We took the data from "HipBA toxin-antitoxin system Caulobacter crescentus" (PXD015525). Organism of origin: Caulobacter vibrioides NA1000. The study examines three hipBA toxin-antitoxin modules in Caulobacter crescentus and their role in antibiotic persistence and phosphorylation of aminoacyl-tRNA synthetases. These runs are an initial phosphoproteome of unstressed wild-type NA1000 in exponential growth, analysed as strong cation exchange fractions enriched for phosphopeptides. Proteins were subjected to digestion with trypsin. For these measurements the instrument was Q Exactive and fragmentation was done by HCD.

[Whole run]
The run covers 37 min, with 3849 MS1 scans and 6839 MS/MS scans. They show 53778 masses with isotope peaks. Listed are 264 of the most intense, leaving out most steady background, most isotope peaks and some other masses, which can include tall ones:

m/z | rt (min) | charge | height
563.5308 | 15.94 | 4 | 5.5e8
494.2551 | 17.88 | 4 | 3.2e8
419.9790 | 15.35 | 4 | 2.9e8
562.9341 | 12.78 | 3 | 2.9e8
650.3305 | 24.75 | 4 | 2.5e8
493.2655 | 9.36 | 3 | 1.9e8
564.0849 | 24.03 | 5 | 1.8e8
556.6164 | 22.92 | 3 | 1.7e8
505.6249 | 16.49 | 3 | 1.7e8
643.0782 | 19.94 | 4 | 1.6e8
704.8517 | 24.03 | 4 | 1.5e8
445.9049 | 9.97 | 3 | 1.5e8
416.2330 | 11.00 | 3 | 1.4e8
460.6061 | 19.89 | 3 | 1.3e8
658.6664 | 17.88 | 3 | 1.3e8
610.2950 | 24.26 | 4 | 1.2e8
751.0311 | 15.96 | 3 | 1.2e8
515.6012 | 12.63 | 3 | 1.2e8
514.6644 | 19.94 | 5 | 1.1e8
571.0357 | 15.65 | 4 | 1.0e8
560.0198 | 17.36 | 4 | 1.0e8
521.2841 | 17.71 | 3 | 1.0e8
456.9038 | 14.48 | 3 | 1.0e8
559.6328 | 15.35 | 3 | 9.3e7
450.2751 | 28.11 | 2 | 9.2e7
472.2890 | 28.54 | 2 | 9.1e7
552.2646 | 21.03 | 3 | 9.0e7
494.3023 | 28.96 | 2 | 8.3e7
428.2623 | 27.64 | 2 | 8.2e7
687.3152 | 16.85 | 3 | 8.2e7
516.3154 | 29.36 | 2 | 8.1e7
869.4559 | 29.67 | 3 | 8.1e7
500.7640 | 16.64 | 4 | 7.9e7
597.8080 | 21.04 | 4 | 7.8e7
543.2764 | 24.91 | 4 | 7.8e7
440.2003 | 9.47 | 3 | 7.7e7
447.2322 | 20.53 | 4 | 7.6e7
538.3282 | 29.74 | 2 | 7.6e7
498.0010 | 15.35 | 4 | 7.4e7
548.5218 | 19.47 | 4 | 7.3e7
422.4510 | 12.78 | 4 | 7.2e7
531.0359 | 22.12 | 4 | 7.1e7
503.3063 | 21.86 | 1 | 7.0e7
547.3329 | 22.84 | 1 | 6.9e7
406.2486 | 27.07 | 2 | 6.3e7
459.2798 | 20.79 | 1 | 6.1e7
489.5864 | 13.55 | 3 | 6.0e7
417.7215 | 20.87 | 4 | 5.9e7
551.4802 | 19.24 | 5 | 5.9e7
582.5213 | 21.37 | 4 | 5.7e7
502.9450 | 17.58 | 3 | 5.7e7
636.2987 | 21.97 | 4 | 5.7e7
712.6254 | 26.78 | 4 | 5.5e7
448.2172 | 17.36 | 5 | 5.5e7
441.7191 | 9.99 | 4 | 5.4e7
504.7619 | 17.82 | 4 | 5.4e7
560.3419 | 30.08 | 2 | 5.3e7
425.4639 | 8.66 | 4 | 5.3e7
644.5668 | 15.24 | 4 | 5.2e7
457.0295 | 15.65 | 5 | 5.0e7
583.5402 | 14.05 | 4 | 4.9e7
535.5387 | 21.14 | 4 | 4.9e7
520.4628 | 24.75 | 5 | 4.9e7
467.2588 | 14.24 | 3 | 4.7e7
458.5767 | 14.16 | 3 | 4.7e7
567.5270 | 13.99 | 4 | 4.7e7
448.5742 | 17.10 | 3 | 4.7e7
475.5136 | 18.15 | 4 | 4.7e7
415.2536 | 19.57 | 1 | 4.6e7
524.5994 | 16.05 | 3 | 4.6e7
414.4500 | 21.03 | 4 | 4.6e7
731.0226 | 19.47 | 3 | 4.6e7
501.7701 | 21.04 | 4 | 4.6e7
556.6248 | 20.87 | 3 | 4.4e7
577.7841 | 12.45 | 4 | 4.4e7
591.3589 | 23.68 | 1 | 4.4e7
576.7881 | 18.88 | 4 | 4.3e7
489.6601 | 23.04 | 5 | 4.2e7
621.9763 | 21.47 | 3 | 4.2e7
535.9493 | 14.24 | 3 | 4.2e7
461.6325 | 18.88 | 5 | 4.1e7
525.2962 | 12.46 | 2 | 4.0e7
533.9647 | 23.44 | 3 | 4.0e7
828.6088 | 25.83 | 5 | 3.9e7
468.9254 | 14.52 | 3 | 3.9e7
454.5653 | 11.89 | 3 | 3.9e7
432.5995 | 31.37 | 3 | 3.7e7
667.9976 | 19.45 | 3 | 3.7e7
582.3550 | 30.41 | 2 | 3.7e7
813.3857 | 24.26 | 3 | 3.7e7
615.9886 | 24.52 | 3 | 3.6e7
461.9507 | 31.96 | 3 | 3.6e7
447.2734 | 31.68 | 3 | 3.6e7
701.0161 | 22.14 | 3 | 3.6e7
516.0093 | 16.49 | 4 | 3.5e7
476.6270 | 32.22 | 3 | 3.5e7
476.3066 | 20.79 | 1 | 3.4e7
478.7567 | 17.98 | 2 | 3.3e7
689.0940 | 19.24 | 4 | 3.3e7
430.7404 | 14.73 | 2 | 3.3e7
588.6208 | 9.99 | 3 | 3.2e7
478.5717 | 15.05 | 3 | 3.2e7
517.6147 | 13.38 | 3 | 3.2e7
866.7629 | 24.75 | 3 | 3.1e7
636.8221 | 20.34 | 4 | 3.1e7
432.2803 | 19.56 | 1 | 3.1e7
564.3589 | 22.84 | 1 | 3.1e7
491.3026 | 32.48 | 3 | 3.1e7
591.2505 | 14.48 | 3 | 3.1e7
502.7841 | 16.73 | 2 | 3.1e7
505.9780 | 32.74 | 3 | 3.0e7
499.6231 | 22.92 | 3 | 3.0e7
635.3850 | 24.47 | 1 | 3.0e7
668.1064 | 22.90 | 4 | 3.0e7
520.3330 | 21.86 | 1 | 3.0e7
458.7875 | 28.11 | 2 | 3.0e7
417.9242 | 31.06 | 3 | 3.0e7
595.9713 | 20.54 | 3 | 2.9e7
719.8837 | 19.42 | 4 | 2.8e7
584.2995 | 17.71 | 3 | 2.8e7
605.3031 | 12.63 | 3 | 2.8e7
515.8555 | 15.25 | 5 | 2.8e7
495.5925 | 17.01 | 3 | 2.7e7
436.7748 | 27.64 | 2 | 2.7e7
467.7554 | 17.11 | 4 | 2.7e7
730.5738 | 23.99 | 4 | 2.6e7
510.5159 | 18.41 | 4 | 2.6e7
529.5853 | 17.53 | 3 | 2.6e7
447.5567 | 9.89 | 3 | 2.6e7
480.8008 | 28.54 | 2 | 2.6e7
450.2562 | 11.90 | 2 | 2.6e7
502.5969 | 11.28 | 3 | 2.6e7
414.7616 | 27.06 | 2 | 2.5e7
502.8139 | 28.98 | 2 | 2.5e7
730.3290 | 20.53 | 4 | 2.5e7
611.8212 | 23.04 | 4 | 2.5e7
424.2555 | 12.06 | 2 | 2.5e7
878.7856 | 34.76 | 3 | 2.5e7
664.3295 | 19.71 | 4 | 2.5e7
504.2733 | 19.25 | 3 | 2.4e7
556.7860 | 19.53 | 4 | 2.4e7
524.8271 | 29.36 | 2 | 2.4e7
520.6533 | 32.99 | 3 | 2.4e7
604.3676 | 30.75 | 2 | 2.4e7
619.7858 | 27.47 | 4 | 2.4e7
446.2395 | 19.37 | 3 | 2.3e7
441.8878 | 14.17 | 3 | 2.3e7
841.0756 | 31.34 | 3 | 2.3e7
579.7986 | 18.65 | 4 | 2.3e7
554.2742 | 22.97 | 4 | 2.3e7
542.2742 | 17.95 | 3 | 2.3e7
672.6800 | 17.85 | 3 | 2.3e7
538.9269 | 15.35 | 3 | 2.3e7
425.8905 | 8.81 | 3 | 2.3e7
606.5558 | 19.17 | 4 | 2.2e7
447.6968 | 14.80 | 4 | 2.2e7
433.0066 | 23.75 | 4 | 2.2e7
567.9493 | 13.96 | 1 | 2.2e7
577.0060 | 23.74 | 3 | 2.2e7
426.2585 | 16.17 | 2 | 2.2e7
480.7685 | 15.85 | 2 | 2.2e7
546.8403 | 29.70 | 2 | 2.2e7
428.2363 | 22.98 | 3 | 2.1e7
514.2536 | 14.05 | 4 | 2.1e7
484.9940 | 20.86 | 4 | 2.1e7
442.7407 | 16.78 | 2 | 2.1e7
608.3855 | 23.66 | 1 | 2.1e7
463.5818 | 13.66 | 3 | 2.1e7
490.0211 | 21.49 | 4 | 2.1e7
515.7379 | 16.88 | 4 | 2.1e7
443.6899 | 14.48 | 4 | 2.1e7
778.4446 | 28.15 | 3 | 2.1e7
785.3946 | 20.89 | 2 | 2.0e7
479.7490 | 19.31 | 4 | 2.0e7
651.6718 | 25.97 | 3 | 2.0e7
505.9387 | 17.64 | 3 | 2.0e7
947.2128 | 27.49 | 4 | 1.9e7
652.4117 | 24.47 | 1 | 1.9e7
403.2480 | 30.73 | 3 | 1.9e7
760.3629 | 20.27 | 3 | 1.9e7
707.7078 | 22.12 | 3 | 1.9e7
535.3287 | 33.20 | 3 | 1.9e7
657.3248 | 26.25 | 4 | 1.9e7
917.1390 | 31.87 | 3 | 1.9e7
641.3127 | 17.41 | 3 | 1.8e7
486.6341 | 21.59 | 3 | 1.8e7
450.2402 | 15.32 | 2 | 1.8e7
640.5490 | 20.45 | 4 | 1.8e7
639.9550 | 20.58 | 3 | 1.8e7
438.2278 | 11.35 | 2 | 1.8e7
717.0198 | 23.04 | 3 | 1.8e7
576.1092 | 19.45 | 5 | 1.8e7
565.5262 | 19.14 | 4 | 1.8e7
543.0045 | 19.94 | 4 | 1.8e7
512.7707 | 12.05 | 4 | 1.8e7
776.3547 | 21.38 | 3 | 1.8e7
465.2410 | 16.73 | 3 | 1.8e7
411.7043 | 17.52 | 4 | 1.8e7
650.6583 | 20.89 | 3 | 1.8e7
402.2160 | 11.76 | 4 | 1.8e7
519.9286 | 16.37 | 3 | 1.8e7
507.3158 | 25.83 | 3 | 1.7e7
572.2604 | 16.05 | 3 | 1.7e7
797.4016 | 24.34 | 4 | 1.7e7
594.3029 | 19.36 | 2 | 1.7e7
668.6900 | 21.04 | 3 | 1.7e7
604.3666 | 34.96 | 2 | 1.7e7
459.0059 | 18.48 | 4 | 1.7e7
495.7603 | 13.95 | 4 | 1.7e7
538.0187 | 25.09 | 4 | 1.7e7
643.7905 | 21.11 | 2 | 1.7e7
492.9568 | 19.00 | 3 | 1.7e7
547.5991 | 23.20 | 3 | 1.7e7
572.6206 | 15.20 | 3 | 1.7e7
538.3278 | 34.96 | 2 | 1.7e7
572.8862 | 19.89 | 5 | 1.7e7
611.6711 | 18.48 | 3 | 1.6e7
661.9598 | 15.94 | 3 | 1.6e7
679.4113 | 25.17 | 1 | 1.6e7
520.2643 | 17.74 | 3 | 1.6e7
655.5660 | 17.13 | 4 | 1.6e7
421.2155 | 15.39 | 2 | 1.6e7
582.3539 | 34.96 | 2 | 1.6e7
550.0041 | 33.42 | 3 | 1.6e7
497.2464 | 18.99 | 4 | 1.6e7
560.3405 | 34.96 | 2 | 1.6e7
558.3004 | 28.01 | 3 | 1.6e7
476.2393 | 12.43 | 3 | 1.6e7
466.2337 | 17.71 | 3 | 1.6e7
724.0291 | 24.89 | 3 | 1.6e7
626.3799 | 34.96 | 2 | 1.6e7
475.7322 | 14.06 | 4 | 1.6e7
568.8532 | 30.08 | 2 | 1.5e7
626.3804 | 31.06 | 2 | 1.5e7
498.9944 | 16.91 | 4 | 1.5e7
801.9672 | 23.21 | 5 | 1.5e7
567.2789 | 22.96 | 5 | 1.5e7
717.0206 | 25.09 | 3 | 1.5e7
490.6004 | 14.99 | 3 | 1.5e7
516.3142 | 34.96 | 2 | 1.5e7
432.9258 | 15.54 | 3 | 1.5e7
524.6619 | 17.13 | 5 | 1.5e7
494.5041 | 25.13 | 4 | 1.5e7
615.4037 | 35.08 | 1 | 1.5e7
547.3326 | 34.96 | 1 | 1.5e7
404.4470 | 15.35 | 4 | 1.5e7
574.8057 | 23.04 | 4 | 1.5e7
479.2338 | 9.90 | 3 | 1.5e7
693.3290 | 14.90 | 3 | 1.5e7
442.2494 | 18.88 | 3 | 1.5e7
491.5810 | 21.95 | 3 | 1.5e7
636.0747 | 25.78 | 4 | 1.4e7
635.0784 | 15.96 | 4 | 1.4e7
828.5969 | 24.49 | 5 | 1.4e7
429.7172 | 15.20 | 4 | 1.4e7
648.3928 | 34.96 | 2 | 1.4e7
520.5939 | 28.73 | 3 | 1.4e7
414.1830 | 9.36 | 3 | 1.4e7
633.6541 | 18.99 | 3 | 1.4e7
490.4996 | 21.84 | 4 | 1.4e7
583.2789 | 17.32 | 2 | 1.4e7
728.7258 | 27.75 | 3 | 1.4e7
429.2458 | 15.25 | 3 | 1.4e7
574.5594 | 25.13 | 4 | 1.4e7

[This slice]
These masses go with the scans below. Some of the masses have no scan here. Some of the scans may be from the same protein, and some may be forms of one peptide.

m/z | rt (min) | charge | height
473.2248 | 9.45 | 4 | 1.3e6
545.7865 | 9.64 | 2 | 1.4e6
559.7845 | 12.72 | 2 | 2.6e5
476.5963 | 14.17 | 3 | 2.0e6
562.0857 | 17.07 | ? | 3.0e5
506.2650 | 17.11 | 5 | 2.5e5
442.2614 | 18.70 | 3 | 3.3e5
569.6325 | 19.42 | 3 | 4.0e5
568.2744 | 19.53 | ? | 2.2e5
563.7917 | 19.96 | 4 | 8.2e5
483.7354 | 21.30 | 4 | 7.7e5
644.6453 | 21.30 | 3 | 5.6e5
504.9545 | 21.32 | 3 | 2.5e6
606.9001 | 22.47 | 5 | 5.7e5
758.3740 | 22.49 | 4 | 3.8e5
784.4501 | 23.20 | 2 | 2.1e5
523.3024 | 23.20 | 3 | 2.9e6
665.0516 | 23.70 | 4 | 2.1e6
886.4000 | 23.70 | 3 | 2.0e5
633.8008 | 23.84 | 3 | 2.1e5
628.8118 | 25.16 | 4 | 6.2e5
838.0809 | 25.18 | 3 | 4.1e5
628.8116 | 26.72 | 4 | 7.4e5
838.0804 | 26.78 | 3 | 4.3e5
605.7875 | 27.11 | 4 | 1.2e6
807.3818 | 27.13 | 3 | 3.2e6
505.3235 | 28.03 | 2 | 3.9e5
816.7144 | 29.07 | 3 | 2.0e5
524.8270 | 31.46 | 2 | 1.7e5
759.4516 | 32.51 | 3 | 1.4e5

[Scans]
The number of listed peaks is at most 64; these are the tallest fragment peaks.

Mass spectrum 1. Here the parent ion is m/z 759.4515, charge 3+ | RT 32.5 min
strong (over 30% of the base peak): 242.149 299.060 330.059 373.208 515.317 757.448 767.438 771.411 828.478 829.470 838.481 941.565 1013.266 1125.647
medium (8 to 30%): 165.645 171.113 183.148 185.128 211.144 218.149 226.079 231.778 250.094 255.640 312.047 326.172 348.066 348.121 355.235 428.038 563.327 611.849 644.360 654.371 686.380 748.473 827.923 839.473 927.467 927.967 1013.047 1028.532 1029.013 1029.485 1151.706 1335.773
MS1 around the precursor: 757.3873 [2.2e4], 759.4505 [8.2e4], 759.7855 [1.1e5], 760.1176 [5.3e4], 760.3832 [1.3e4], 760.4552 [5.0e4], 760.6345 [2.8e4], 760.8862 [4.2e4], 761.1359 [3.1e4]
Best match: VAALGFRPVVDPLLAIEPSLAK
Match confidence: confident
Protein: Uroporphyrinogen-III synthase (CCNA_00071, A0A0H3C5V8)
Peak labels: 171.113 b2 | 183.148 internal PL-CO | 185.128 internal AL | 211.144 internal PL | 218.149 y2 | 242.149 b3 | 326.172 internal DPL | 355.235 b4 | 515.317 y5 | 563.327 b11(2+) | 611.849 b12(2+) | 644.360 y6 | 757.448 y7 | 828.478 y8 | 941.565 y9 | 1125.647 b11 | 1151.706 y11 | 1335.773 b13

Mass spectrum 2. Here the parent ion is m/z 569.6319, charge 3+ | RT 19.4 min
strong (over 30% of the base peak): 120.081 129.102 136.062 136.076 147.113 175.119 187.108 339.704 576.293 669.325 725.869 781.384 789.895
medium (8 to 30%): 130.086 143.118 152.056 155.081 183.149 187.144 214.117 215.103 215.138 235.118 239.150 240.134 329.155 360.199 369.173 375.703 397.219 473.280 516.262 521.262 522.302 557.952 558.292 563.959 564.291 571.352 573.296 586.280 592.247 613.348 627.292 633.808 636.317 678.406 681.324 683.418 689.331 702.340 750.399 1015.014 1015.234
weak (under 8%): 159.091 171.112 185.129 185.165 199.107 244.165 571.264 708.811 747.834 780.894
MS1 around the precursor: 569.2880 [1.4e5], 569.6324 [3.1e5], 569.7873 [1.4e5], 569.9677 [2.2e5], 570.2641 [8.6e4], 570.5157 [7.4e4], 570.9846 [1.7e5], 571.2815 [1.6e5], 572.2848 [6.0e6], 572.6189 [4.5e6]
Best match: KQIADSGVDDSIFRR
Match confidence: confident
Protein: Signal recognition particle protein (srp, A0A0H3CCF4)
Peak labels: 120.081 b2-H2O(2+) | 175.119 y1 | 239.150 b2-H2O | 240.134 b2-NH3 | 339.704 y5(2+) | 397.219 y6(2+) | 563.959 precursor-NH3(3+) | 564.291 precursor-NH3(3+) isotope | 576.293 y10(2+) | 633.808 y11(2+) | 669.325 y12(2+) | 678.406 y5 | 725.869 y13(2+) | 780.894 y14-H2O(2+) | 781.384 y14-NH3(2+) | 789.895 y14(2+)

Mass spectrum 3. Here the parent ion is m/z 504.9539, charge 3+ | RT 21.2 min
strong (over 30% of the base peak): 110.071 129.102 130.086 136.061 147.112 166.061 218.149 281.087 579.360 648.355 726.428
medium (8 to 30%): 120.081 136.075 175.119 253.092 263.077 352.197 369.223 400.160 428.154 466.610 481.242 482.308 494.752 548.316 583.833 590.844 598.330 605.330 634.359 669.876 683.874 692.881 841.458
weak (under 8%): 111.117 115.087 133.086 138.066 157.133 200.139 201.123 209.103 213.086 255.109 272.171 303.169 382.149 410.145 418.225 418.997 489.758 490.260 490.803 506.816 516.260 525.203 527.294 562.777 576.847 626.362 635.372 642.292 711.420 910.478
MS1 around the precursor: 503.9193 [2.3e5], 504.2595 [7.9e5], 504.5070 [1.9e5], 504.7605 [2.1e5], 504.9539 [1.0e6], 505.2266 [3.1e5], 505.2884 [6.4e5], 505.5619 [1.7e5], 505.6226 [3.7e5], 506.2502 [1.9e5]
Best match: DRAALAIIRDAEAK
Match confidence: confident
Protein: Cysteine synthase (CCNA_01493, A0A0H3C9I7)
Peak labels: 129.102 y1-H2O | 130.086 y1-NH3 | 147.112 y1 | 200.139 y2-H2O | 201.123 y2-NH3 | 218.149 y2 | 255.109 b2-NH3 | 418.225 y4 | 466.610 y13(3+) | 490.803 b9(2+) | 527.294 b5 | 548.316 b10(2+) | 583.833 b11(2+) | 598.330 b6 | 648.355 b12(2+) | 683.874 b13(2+) | 711.420 b7

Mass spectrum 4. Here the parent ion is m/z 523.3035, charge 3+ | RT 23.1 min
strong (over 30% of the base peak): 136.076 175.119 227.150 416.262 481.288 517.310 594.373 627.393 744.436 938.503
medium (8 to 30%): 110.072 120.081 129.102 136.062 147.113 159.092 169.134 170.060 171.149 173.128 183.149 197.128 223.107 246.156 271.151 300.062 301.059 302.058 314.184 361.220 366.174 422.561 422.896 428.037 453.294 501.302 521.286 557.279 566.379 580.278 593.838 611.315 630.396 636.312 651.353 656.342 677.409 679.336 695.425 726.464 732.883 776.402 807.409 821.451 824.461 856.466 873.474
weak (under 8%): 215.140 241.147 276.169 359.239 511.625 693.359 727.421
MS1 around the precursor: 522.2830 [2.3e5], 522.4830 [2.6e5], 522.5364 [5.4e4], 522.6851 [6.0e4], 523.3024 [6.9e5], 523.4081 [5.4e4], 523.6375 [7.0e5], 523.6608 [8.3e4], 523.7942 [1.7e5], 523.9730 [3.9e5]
Best match: RNPILTENLTGLAR
Match confidence: confident
Protein: Adenylosuccinate lyase (CCNA_02572, A0A0H3CCG5)
Peak labels: 175.119 y1 | 197.128 internal LT-H2O | 215.140 internal LT | 241.147 b4(2+) | 246.156 y2 | 271.151 b2 | 359.239 y3 | 416.262 y4 | 453.294 a4 | 481.288 b4 | 517.310 y5 | 566.379 a5 | 594.373 b5 | 630.396 y6 | 677.409 b6-H2O | 695.425 b6 | 744.436 y7 | 824.461 b7 | 873.474 y8 | 938.503 b8

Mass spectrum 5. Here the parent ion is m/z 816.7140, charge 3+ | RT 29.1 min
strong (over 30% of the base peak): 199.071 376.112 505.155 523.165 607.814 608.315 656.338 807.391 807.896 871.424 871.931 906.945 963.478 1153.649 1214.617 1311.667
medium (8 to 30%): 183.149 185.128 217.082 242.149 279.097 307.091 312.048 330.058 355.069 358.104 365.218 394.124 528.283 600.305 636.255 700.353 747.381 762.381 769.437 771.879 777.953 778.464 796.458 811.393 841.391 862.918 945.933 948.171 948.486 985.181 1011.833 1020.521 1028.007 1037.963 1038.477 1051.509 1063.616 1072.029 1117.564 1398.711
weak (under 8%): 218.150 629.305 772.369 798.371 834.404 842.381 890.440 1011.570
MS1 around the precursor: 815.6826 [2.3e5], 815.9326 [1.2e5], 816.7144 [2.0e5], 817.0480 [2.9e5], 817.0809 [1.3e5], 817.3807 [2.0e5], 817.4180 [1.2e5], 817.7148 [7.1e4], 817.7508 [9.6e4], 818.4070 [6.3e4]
Best match: [Formyl]-DYSEIAQAFRPGHADYAYFAK
Match confidence: leaning
Protein: Chorismate synthase (aroC, B8H3W7), if the peptide is right
Peak labels: 218.150 y2 | 279.097 a2 | 307.091 b2 | 365.218 y3 | 376.112 b3-H2O | 394.124 b3 | 505.155 b4-H2O | 523.165 b4 | 528.283 y4 | 636.255 b5 | 762.381 y6 | 771.879 y13(2+) | 807.391 y14(2+) | 807.896 y14(2+) isotope | 862.918 y15-NH3(2+) | 871.424 y15(2+) | 871.931 y15(2+) isotope | 906.945 y16(2+) | 963.478 y17(2+) | 1028.007 y18(2+)

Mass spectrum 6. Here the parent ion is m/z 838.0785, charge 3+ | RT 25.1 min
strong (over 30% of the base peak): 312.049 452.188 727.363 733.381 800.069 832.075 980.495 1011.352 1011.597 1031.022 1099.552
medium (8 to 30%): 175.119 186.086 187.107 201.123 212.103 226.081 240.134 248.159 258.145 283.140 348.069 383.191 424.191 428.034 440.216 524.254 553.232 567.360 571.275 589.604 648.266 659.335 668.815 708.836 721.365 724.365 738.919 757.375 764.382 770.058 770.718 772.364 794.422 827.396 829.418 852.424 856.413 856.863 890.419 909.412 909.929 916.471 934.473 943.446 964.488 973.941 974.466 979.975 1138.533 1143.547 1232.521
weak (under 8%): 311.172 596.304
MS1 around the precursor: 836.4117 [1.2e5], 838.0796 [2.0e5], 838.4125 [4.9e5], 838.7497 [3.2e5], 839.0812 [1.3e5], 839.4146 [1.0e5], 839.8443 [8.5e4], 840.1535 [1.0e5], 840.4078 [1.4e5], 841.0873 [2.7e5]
Best match: DAQHTQEVMEALRESGYPPRVV
Match confidence: fairly confident
Protein: L-threonine dehydratase catabolic TdcB (CCNA_03750, A0A0H3CE74)
Peak labels: 424.191 a4 | 452.188 b4 | 553.232 b5 | 567.360 y5 | 832.075 precursor-H2O(3+) | 909.412 b8 | 916.471 y16(2+) | 980.495 y17(2+) | 1031.022 y18(2+) | 1099.552 y19(2+)

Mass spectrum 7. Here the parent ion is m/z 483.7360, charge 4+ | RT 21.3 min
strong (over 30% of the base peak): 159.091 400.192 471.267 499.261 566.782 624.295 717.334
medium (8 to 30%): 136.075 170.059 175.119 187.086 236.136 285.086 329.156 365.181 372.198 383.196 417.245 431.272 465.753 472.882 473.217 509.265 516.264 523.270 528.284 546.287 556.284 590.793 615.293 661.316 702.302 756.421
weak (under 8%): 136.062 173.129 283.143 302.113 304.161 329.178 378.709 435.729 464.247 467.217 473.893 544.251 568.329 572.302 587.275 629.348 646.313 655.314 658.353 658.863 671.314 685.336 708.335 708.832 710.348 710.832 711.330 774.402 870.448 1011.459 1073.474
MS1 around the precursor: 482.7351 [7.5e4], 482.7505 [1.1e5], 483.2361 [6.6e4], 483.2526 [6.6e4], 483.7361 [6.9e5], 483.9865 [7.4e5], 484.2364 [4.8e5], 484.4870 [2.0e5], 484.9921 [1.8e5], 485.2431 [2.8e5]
Best match: GRDAVWDSDRIDEIER
Match confidence: confident
Protein: Adenylosuccinate lyase (CCNA_02572, A0A0H3CCG5)
Peak labels: 159.091 imm W | 175.119 y1 | 302.113 internal WD | 304.161 y2 | 329.156 b3 | 372.198 a4 | 400.192 b4 | 417.245 y3 | 465.753 y7(2+) | 471.267 a5 | 499.261 b5 | 523.270 y8(2+) | 546.287 y4 | 566.782 y9(2+) | 615.293 y10-H2O(2+) | 624.295 y10(2+) | 661.316 y5 | 685.336 b6 | 708.335 y11-H2O(2+) | 708.832 y11-H2O(2+) isotope | 717.334 y11(2+) | 774.402 y6

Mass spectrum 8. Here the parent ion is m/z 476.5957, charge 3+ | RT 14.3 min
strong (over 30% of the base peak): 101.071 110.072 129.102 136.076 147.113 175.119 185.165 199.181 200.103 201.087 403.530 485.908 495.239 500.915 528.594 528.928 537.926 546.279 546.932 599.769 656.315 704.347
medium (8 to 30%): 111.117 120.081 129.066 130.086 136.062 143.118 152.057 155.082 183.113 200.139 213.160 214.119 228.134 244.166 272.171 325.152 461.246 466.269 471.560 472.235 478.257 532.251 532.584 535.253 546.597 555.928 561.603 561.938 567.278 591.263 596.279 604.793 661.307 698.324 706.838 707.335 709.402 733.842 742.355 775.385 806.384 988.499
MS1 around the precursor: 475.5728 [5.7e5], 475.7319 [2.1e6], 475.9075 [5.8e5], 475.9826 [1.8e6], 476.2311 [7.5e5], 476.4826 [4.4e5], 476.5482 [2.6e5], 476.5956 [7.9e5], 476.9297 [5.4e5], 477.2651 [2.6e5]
Best match: LVQVNVAPHDAHK
Match confidence: fairly confident
Protein: Myo-inositol catabolism protein IolD (iolD, A0A0H3C735)
Peak labels: 101.071 imm Q | 110.072 imm H | 129.102 y1-H2O | 130.086 y1-NH3 | 147.113 y1 | 185.165 a2 | 213.160 b2 | 704.347 y6 | 775.385 y7 | 988.499 y9

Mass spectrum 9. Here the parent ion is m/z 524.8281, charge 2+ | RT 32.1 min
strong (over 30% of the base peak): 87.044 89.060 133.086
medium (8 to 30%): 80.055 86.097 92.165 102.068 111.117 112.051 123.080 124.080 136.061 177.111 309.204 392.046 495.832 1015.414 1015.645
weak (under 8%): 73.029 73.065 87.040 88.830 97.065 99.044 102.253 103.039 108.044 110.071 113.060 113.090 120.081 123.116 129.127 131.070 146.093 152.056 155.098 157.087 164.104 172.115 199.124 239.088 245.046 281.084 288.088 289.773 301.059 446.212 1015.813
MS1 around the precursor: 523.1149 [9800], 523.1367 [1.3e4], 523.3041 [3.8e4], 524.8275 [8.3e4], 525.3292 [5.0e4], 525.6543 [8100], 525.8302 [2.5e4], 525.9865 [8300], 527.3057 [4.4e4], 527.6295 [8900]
Best match: unidentified

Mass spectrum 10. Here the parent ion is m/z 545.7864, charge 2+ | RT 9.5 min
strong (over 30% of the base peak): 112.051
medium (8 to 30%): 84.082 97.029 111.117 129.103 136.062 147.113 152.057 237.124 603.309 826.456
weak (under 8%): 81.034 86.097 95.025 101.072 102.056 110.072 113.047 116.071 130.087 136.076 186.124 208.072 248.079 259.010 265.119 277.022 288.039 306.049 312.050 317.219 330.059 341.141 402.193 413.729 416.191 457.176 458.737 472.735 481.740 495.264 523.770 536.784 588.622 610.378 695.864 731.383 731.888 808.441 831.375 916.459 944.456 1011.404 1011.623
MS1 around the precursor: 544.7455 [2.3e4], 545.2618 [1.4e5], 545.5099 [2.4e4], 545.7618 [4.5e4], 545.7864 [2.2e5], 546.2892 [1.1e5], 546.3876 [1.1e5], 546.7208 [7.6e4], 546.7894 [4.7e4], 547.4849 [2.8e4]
Best match: TYTDRHGLK
Match confidence: confident
Protein: Ribonuclease D (CCNA_03717, A0A0H3CFR3)
Peak labels: 84.082 imm K-NH3 | 86.097 imm L/I | 110.072 imm H | 129.103 y1-H2O | 130.087 y1-NH3 | 136.076 imm Y | 147.113 y1 | 237.124 a2 | 265.119 b2 | 317.219 y3 | 413.729 y7(2+) | 416.191 b7(2+) | 472.735 b8(2+) | 495.264 y8(2+) | 536.784 precursor-H2O(2+) | 610.378 y5 | 808.441 y7-H2O | 826.456 y7 | 831.375 b7 | 944.456 b8

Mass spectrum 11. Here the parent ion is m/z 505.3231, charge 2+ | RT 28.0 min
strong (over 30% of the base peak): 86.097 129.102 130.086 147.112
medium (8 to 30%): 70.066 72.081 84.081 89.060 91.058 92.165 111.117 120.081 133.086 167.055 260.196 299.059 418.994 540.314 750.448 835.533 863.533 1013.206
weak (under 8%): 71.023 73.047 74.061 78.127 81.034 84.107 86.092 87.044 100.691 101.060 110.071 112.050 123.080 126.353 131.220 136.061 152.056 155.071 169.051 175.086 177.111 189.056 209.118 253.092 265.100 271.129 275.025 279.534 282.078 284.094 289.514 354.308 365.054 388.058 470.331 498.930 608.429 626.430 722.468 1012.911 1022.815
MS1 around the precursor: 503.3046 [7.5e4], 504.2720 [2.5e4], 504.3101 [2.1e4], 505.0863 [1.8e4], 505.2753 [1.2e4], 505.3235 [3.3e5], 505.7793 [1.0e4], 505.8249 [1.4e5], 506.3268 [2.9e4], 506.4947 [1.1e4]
Best match: [Formyl]-ELLRPLLK
Match confidence: tentative
Protein: Pole-organizing protein popZ (popZ, A0A0H3C7Y4), if the peptide is right
Peak labels: 70.066 imm P | 84.081 imm K-NH3 | 86.097 imm L/I | 129.102 y1-H2O | 130.086 y1-NH3 | 147.112 y1 | 260.196 y2 | 271.129 b2 | 470.331 y4 | 540.314 b4 | 626.430 y5 | 750.448 b6 | 835.533 a7 | 863.533 b7

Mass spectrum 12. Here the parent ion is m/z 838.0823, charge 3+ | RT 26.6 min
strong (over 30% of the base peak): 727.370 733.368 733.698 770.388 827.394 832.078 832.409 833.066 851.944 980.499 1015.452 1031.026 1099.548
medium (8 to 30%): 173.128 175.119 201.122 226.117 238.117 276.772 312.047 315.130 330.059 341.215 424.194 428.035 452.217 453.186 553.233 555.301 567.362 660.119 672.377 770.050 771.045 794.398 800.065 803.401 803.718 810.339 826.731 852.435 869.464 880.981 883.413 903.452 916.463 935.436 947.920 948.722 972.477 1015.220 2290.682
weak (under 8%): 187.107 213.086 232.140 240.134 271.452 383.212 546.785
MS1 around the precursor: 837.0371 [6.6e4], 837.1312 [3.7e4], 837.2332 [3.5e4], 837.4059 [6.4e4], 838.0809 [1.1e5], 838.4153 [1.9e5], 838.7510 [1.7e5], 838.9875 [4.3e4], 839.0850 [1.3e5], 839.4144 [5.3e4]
Same precursor as scan 6. Shared peaks include that scan's b5, y5, y16(2+), y17(2+), y18(2+) and y19(2+).
Best match: DAQHTQEVMEALRESGYPPRVV
Match confidence: fairly confident
Protein: L-threonine dehydratase catabolic TdcB (CCNA_03750, A0A0H3CE74)
Peak labels: 315.130 b3 | 553.233 b5 | 567.362 y5 | 672.377 y12(2+) | 733.368 y19(3+) | 733.698 y19(3+) isotope | 810.339 b7 | 832.078 precursor-H2O(3+) | 832.409 precursor-NH3(3+) | 851.944 y15(2+) | 916.463 y16(2+) | 980.499 y17(2+) | 1031.026 y18(2+) | 1099.548 y19(2+)

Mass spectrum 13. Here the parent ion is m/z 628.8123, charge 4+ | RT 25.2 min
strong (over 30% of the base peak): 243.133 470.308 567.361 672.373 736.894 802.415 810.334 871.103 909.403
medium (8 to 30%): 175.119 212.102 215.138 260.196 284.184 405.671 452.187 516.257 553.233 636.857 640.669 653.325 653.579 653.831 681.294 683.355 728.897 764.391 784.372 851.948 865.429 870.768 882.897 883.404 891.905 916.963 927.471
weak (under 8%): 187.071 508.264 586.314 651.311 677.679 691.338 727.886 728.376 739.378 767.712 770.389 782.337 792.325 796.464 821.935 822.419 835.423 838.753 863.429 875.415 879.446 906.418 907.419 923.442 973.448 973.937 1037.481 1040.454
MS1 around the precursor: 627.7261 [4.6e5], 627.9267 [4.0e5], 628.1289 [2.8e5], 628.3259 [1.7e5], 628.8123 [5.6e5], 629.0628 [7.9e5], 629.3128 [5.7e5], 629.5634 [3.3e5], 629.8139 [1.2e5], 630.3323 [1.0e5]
The same neutral mass as scan 12, in a different charge state. Shared peaks include scan 12's b5, b7, y5, y12(2+) and y15(2+).
Best match: DAQHTQEVMEALRESGYPPRVV
Match confidence: confident
Protein: L-threonine dehydratase catabolic TdcB (CCNA_03750, A0A0H3CE74)
Peak labels: 187.071 b2 | 284.184 y5(2+) | 405.671 b7(2+) | 452.187 b4 | 470.308 y4 | 553.233 b5 | 567.361 y5 | 636.857 y11(2+) | 672.373 y12(2+) | 681.294 b6 | 727.886 y13-H2O(2+) | 728.376 y13-NH3(2+) | 736.894 y13(2+) | 782.337 a7 | 792.325 b7-H2O | 802.415 y14(2+) | 810.334 b7 | 851.948 y15(2+) | 882.897 b16-H2O(2+) | 883.404 b16-H2O(2+) isotope | 891.905 b16(2+) | 909.403 b8

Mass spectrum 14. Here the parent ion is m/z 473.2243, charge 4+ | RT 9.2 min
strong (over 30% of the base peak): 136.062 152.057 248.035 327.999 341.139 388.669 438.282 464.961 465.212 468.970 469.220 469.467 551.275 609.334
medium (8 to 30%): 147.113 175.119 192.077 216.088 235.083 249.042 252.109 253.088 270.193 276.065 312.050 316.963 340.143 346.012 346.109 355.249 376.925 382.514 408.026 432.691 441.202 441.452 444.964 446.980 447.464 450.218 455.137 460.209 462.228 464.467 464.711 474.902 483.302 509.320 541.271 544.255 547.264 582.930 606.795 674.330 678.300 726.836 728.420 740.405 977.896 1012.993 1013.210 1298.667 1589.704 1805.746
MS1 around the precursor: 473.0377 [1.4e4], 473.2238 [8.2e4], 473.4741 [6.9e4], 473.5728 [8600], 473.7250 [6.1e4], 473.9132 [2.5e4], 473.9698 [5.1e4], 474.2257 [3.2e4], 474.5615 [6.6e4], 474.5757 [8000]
Best match: unidentified

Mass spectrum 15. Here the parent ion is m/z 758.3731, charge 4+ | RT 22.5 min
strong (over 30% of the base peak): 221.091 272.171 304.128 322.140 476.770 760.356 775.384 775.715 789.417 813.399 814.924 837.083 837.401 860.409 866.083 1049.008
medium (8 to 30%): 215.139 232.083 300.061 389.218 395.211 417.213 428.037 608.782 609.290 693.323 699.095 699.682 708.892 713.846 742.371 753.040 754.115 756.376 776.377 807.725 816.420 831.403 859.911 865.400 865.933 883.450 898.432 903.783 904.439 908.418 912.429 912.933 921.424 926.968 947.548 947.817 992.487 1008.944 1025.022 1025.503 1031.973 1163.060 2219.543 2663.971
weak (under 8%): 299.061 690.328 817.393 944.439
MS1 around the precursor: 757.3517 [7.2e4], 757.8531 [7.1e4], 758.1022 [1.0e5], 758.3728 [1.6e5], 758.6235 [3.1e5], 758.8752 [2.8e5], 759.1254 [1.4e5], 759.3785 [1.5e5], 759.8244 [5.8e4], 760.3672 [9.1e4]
Best match: GYTLSANGGLDESHPDIVHDLANPREPR
Match confidence: confident
Protein: D-mannonate oxidoreductase (CCNA_01554, A0A0H3C9R1)
Peak labels: 215.139 internal TL | 221.091 b2 | 272.171 y2 | 304.128 b3-H2O | 322.140 b3 | 417.213 b4-H2O | 476.770 y8(2+) | 699.682 y18(3+) | 708.892 y12(2+) | 754.115 precursor-NH3(4+) | 756.376 y20(3+) | 775.384 y21(3+) | 775.715 y21(3+) isotope | 813.399 y22(3+) | 814.924 y14(2+) | 837.083 y23(3+) | 866.083 y24(3+) | 883.450 y15(2+) | 903.783 y25(3+) | 926.968 y16(2+) | 1049.008 y18(2+)

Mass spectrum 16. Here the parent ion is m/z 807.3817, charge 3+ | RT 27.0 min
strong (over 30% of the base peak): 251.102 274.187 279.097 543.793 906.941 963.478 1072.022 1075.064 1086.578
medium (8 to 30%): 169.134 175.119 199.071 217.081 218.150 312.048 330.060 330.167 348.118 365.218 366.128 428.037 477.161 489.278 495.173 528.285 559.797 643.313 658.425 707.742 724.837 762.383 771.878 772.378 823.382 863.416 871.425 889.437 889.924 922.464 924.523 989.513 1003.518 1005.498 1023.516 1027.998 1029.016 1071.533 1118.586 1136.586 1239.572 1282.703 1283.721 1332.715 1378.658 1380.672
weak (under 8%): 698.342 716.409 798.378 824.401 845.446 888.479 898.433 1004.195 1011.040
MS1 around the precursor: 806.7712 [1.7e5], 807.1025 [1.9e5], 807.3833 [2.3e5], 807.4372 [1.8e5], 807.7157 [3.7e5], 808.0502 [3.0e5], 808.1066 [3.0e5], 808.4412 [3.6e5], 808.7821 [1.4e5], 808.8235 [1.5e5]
Best match: DYSEIAQAFRPGHADYAYFAK
Match confidence: confident
Protein: Chorismate synthase (aroC, B8H3W7)
Peak labels: 199.071 internal SE-H2O | 217.081 internal SE | 218.150 y2 | 251.102 a2 | 279.097 b2 | 330.167 internal SEI | 348.118 b3-H2O | 365.218 y3 | 366.128 b3 | 477.161 b4-H2O | 495.173 b4 | 528.285 y4 | 698.342 y12(2+) | 762.383 y6 | 771.878 y13(2+) | 772.378 b14(2+) | 798.378 y14-H2O(2+) | 871.425 y15(2+) | 898.433 y16-NH3(2+) | 906.941 y16(2+) | 963.478 y17(2+) | 1027.998 y18(2+) | 1071.533 y19(2+) | 1239.572 y11 | 1378.658 y12-NH3

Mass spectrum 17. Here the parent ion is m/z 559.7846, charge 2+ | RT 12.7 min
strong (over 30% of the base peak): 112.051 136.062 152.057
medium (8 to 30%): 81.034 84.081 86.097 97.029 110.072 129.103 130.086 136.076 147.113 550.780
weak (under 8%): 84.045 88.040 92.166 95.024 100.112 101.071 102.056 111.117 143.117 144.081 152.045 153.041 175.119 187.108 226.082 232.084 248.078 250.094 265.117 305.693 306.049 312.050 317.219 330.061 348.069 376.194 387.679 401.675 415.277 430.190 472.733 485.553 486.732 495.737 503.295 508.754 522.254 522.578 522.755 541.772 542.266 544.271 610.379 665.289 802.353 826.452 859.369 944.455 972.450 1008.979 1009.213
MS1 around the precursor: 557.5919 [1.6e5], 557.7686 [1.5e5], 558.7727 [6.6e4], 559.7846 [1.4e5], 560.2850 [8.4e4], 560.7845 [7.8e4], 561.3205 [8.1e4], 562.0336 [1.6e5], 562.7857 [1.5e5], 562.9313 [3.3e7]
Against scan 10, the neutral mass is about 28.00 Da heavier. Shared peaks include scan 10's y1, y3, y5 and y7. Moved by the same mass, divided by the ion's charge: that scan's b7 to 859.369, b7(2+) to 430.190, b8 to 972.450, b8(2+) to 486.732.
Best match: [Formyl]-TYTDRHGLK
Match confidence: fairly confident
Protein: Ribonuclease D (CCNA_03717, A0A0H3CFR3)
Peak labels: 84.081 imm K-NH3 | 86.097 imm L/I | 88.040 imm D | 102.056 a1 | 110.072 imm H | 129.103 y1-H2O | 130.086 y1-NH3 | 136.076 imm Y | 147.113 y1 | 265.117 a2 | 305.693 y5(2+) | 317.219 y3 | 401.675 b6(2+) | 430.190 b7(2+) | 486.732 b8(2+) | 550.780 precursor-H2O(2+) | 610.379 y5 | 665.289 b5 | 802.353 b6 | 826.452 y7 | 859.369 b7 | 944.455 a8 | 972.450 b8

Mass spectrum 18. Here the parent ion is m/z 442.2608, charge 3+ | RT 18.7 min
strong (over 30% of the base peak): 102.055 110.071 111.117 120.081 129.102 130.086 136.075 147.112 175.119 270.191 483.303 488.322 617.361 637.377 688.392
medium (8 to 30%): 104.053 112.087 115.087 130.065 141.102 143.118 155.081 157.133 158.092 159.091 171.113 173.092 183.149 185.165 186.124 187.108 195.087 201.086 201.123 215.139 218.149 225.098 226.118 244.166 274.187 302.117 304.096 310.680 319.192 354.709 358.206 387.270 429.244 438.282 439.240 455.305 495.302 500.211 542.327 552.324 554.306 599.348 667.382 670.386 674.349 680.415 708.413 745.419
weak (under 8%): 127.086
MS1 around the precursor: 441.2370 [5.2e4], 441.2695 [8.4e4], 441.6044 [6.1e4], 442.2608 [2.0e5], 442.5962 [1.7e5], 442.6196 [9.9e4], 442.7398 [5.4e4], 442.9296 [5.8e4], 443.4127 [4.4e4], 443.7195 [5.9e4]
Best match: VRLNPGAETLVR
Match confidence: confident
Protein: Phosphoserine phosphatase (CCNA_02182, A0A0H3C974)
Peak labels: 102.055 imm E | 112.087 imm R-NH3 | 120.081 b2-NH3(2+) | 158.092 y1-NH3 | 175.119 y1 | 226.118 internal PGA | 274.187 y2 | 310.680 b6-NH3(2+) | 319.192 b6(2+) | 354.709 b7(2+) | 387.270 y3 | 455.305 a4 | 483.303 b4 | 488.322 y4 | 599.348 y5-H2O | 617.361 y5 | 637.377 b6 | 670.386 y6-H2O | 680.415 a7 | 688.392 y6 | 708.413 b7 | 745.419 y7

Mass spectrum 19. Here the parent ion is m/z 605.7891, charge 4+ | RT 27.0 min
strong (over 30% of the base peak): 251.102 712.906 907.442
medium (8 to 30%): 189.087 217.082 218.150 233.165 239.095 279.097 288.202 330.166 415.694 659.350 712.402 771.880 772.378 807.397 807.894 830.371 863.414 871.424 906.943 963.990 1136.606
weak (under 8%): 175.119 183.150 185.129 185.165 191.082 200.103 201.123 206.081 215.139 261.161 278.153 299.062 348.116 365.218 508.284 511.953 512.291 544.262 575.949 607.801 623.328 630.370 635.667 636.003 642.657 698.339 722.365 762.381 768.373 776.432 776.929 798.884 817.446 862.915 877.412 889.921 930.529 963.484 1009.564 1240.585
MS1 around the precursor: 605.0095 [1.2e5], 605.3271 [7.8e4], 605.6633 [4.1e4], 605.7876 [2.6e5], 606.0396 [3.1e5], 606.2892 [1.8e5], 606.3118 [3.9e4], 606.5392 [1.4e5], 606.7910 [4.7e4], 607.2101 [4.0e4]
Same neutral mass as scan 16, at another charge and at about the same time. Recurring here: that scan's y2, y3, y6, y12(2+), y13(2+), y15(2+), y16(2+) and y17(2+).
Best match: DYSEIAQAFRPGHADYAYFAK
Match confidence: confident
Protein: Chorismate synthase (aroC, B8H3W7)
Peak labels: 185.129 internal IA | 189.087 internal SE-CO | 200.103 internal AQ | 201.123 y2-NH3 | 217.082 internal SE | 218.150 y2 | 251.102 a2 | 279.097 b2 | 330.166 internal SEI | 348.116 b3-H2O | 365.218 y3 | 642.657 y17(3+) | 698.339 y12(2+) | 762.381 y6 | 771.880 y13(2+) | 772.378 y13(2+) isotope | 798.884 y14-NH3(2+) | 807.397 y14(2+) | 807.894 y14(2+) isotope | 862.915 y15-NH3(2+) | 863.414 y15-NH3(2+) isotope | 871.424 y15(2+) | 877.412 y7 | 906.943 y16(2+) | 907.442 y16(2+) isotope | 963.484 y17(2+) | 963.990 y17(2+) isotope

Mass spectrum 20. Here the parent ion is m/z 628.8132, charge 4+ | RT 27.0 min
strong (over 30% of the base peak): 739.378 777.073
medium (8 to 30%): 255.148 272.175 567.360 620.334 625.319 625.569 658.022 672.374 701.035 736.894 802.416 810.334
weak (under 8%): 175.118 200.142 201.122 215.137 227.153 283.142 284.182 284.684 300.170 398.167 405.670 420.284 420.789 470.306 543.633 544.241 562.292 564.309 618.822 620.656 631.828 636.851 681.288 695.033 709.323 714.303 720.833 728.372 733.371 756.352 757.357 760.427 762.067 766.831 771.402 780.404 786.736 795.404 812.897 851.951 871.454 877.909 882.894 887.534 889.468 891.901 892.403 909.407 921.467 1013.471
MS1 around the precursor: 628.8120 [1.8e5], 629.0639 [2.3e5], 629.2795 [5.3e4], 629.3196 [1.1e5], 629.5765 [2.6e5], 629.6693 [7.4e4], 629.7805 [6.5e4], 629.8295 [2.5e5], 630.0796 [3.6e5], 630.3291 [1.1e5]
The same neutral mass as scan 12, in a different charge state and at about the same time. Recurring here: scan 12's b7, y5, y12(2+), y15(2+) and y19(3+).
Best match: DAQHTQEVMEALRESGYPPRVV
Match confidence: fairly confident
Protein: L-threonine dehydratase catabolic TdcB (CCNA_03750, A0A0H3CE74)
Peak labels: 284.182 y5(2+) | 405.670 b7(2+) | 470.306 y4 | 567.360 y5 | 636.851 y11(2+) | 672.374 y12(2+) | 681.288 b6 | 728.372 y13-NH3(2+) | 733.371 y19(3+) | 736.894 y13(2+) | 802.416 y14(2+) | 810.334 b7 | 851.951 y15(2+) | 882.894 b16-H2O(2+) | 891.901 b16(2+) | 909.407 b8

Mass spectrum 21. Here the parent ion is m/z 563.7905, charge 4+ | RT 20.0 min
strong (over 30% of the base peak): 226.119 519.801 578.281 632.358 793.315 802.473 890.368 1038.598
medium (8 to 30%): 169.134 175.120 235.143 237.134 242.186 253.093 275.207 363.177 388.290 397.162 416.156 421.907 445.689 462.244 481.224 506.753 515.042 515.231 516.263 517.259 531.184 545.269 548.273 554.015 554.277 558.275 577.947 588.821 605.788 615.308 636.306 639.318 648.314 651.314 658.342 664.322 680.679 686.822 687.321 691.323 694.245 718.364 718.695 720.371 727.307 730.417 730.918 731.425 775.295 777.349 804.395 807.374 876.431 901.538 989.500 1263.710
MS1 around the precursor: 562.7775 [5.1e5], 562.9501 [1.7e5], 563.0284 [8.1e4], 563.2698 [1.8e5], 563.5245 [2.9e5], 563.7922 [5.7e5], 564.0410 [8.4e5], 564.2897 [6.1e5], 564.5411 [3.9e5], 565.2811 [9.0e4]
Best match: unassigned

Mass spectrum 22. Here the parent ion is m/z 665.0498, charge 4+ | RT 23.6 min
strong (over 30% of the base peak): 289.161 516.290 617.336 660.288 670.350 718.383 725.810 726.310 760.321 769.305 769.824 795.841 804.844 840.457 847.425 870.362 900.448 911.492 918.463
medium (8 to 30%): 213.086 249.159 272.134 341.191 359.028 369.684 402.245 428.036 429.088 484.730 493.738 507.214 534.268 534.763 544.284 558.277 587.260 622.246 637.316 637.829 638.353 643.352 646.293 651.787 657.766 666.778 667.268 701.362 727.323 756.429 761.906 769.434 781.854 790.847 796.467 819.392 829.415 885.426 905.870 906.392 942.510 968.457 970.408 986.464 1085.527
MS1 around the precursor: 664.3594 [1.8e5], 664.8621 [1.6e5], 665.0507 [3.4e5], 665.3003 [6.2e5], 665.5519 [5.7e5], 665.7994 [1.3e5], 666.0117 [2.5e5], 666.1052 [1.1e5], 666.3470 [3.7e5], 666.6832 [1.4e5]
Best match: YIGHDNNRDSFMSAMAETTNINR
Match confidence: fairly confident
Protein: M14 peptidase-family protein (CCNA_01036, A0A0H3C6B8)
Peak labels: 249.159 a2 | 272.134 y2-NH3 | 289.161 y2 | 402.245 y3 | 516.290 y4 | 617.336 y5 | 660.288 b11(2+) | 701.362 y6-NH3 | 718.383 y6 | 725.810 b12(2+) | 726.310 b12(2+) isotope | 760.321 b13-H2O(2+) | 795.841 b14-H2O(2+) | 804.844 b14(2+) | 829.415 y7-H2O | 847.425 y7 | 870.362 b15(2+) | 900.448 y8-H2O | 918.463 y8 | 970.408 b17(2+)

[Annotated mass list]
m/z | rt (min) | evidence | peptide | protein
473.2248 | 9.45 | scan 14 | unassigned | -
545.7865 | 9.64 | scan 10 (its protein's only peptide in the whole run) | TYTDRHGLK | Ribonuclease D (A0A0H3CFR3) (rests on one peptide)
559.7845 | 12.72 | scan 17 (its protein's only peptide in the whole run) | [Formyl]-TYTDRHGLK | Ribonuclease D (A0A0H3CFR3) (rests on one peptide)
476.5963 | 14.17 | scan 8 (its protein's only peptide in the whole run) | LVQVNVAPHDAHK | iolD (rests on one peptide)
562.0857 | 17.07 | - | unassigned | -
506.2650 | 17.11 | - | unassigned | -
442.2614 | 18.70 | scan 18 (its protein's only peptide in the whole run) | VRLNPGAETLVR | Phosphoserine phosphatase (A0A0H3C974) (rests on one peptide)
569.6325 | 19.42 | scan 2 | KQIADSGVDDSIFRR | srp
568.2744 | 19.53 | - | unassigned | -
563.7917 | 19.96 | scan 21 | unassigned | -
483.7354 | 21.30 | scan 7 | GRDAVWDSDRIDEIER | Adenylosuccinate lyase (A0A0H3CCG5)
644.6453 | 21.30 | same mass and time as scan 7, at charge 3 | GRDAVWDSDRIDEIER | Adenylosuccinate lyase (A0A0H3CCG5)
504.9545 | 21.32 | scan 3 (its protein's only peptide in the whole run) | DRAALAIIRDAEAK | Cysteine synthase (A0A0H3C9I7) (rests on one peptide)
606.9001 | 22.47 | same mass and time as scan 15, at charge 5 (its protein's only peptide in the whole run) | GYTLSANGGLDESHPDIVHDLANPREPR | D-mannonate oxidoreductase (A0A0H3C9R1) (rests on one peptide)
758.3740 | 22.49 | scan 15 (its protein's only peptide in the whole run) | GYTLSANGGLDESHPDIVHDLANPREPR | D-mannonate oxidoreductase (A0A0H3C9R1) (rests on one peptide)
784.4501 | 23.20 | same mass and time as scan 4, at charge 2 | RNPILTENLTGLAR | Adenylosuccinate lyase (A0A0H3CCG5)
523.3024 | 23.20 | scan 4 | RNPILTENLTGLAR | Adenylosuccinate lyase (A0A0H3CCG5)
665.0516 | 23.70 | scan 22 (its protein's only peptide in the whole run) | YIGHDNNRDSFMSAMAETTNINR | M14 peptidase-family protein (A0A0H3C6B8) (rests on one peptide)
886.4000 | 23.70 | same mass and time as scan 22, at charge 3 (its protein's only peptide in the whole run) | YIGHDNNRDSFMSAMAETTNINR | M14 peptidase-family protein (A0A0H3C6B8) (rests on one peptide)
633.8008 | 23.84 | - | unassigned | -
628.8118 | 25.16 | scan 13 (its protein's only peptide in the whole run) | DAQHTQEVMEALRESGYPPRVV | L-threonine dehydratase catabolic TdcB (A0A0H3CE74) (rests on one peptide)
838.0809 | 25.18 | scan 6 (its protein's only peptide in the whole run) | DAQHTQEVMEALRESGYPPRVV | L-threonine dehydratase catabolic TdcB (A0A0H3CE74) (rests on one peptide)
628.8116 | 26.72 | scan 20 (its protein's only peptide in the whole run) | DAQHTQEVMEALRESGYPPRVV | L-threonine dehydratase catabolic TdcB (A0A0H3CE74) (rests on one peptide)
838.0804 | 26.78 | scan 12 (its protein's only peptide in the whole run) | DAQHTQEVMEALRESGYPPRVV | L-threonine dehydratase catabolic TdcB (A0A0H3CE74) (rests on one peptide)
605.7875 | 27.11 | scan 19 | DYSEIAQAFRPGHADYAYFAK | aroC
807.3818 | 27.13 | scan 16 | DYSEIAQAFRPGHADYAYFAK | aroC
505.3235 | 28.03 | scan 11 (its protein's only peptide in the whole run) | [Formyl]-ELLRPLLK (uncertain) | popZ, if the peptide is right (rests on one peptide)
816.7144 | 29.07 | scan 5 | [Formyl]-DYSEIAQAFRPGHADYAYFAK (uncertain) | aroC, if the peptide is right
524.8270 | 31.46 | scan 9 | unassigned | -
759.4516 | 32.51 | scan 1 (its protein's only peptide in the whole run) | VAALGFRPVVDPLLAIEPSLAK | Uroporphyrinogen-III synthase (A0A0H3C5V8) (rests on one peptide)

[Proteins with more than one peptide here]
- Scans 4 and 7: 2 peptides of Adenylosuccinate lyase (CCNA_02572, A0A0H3CCG5). These scans cover residues 52-67 and 272-285 of its 436 residues.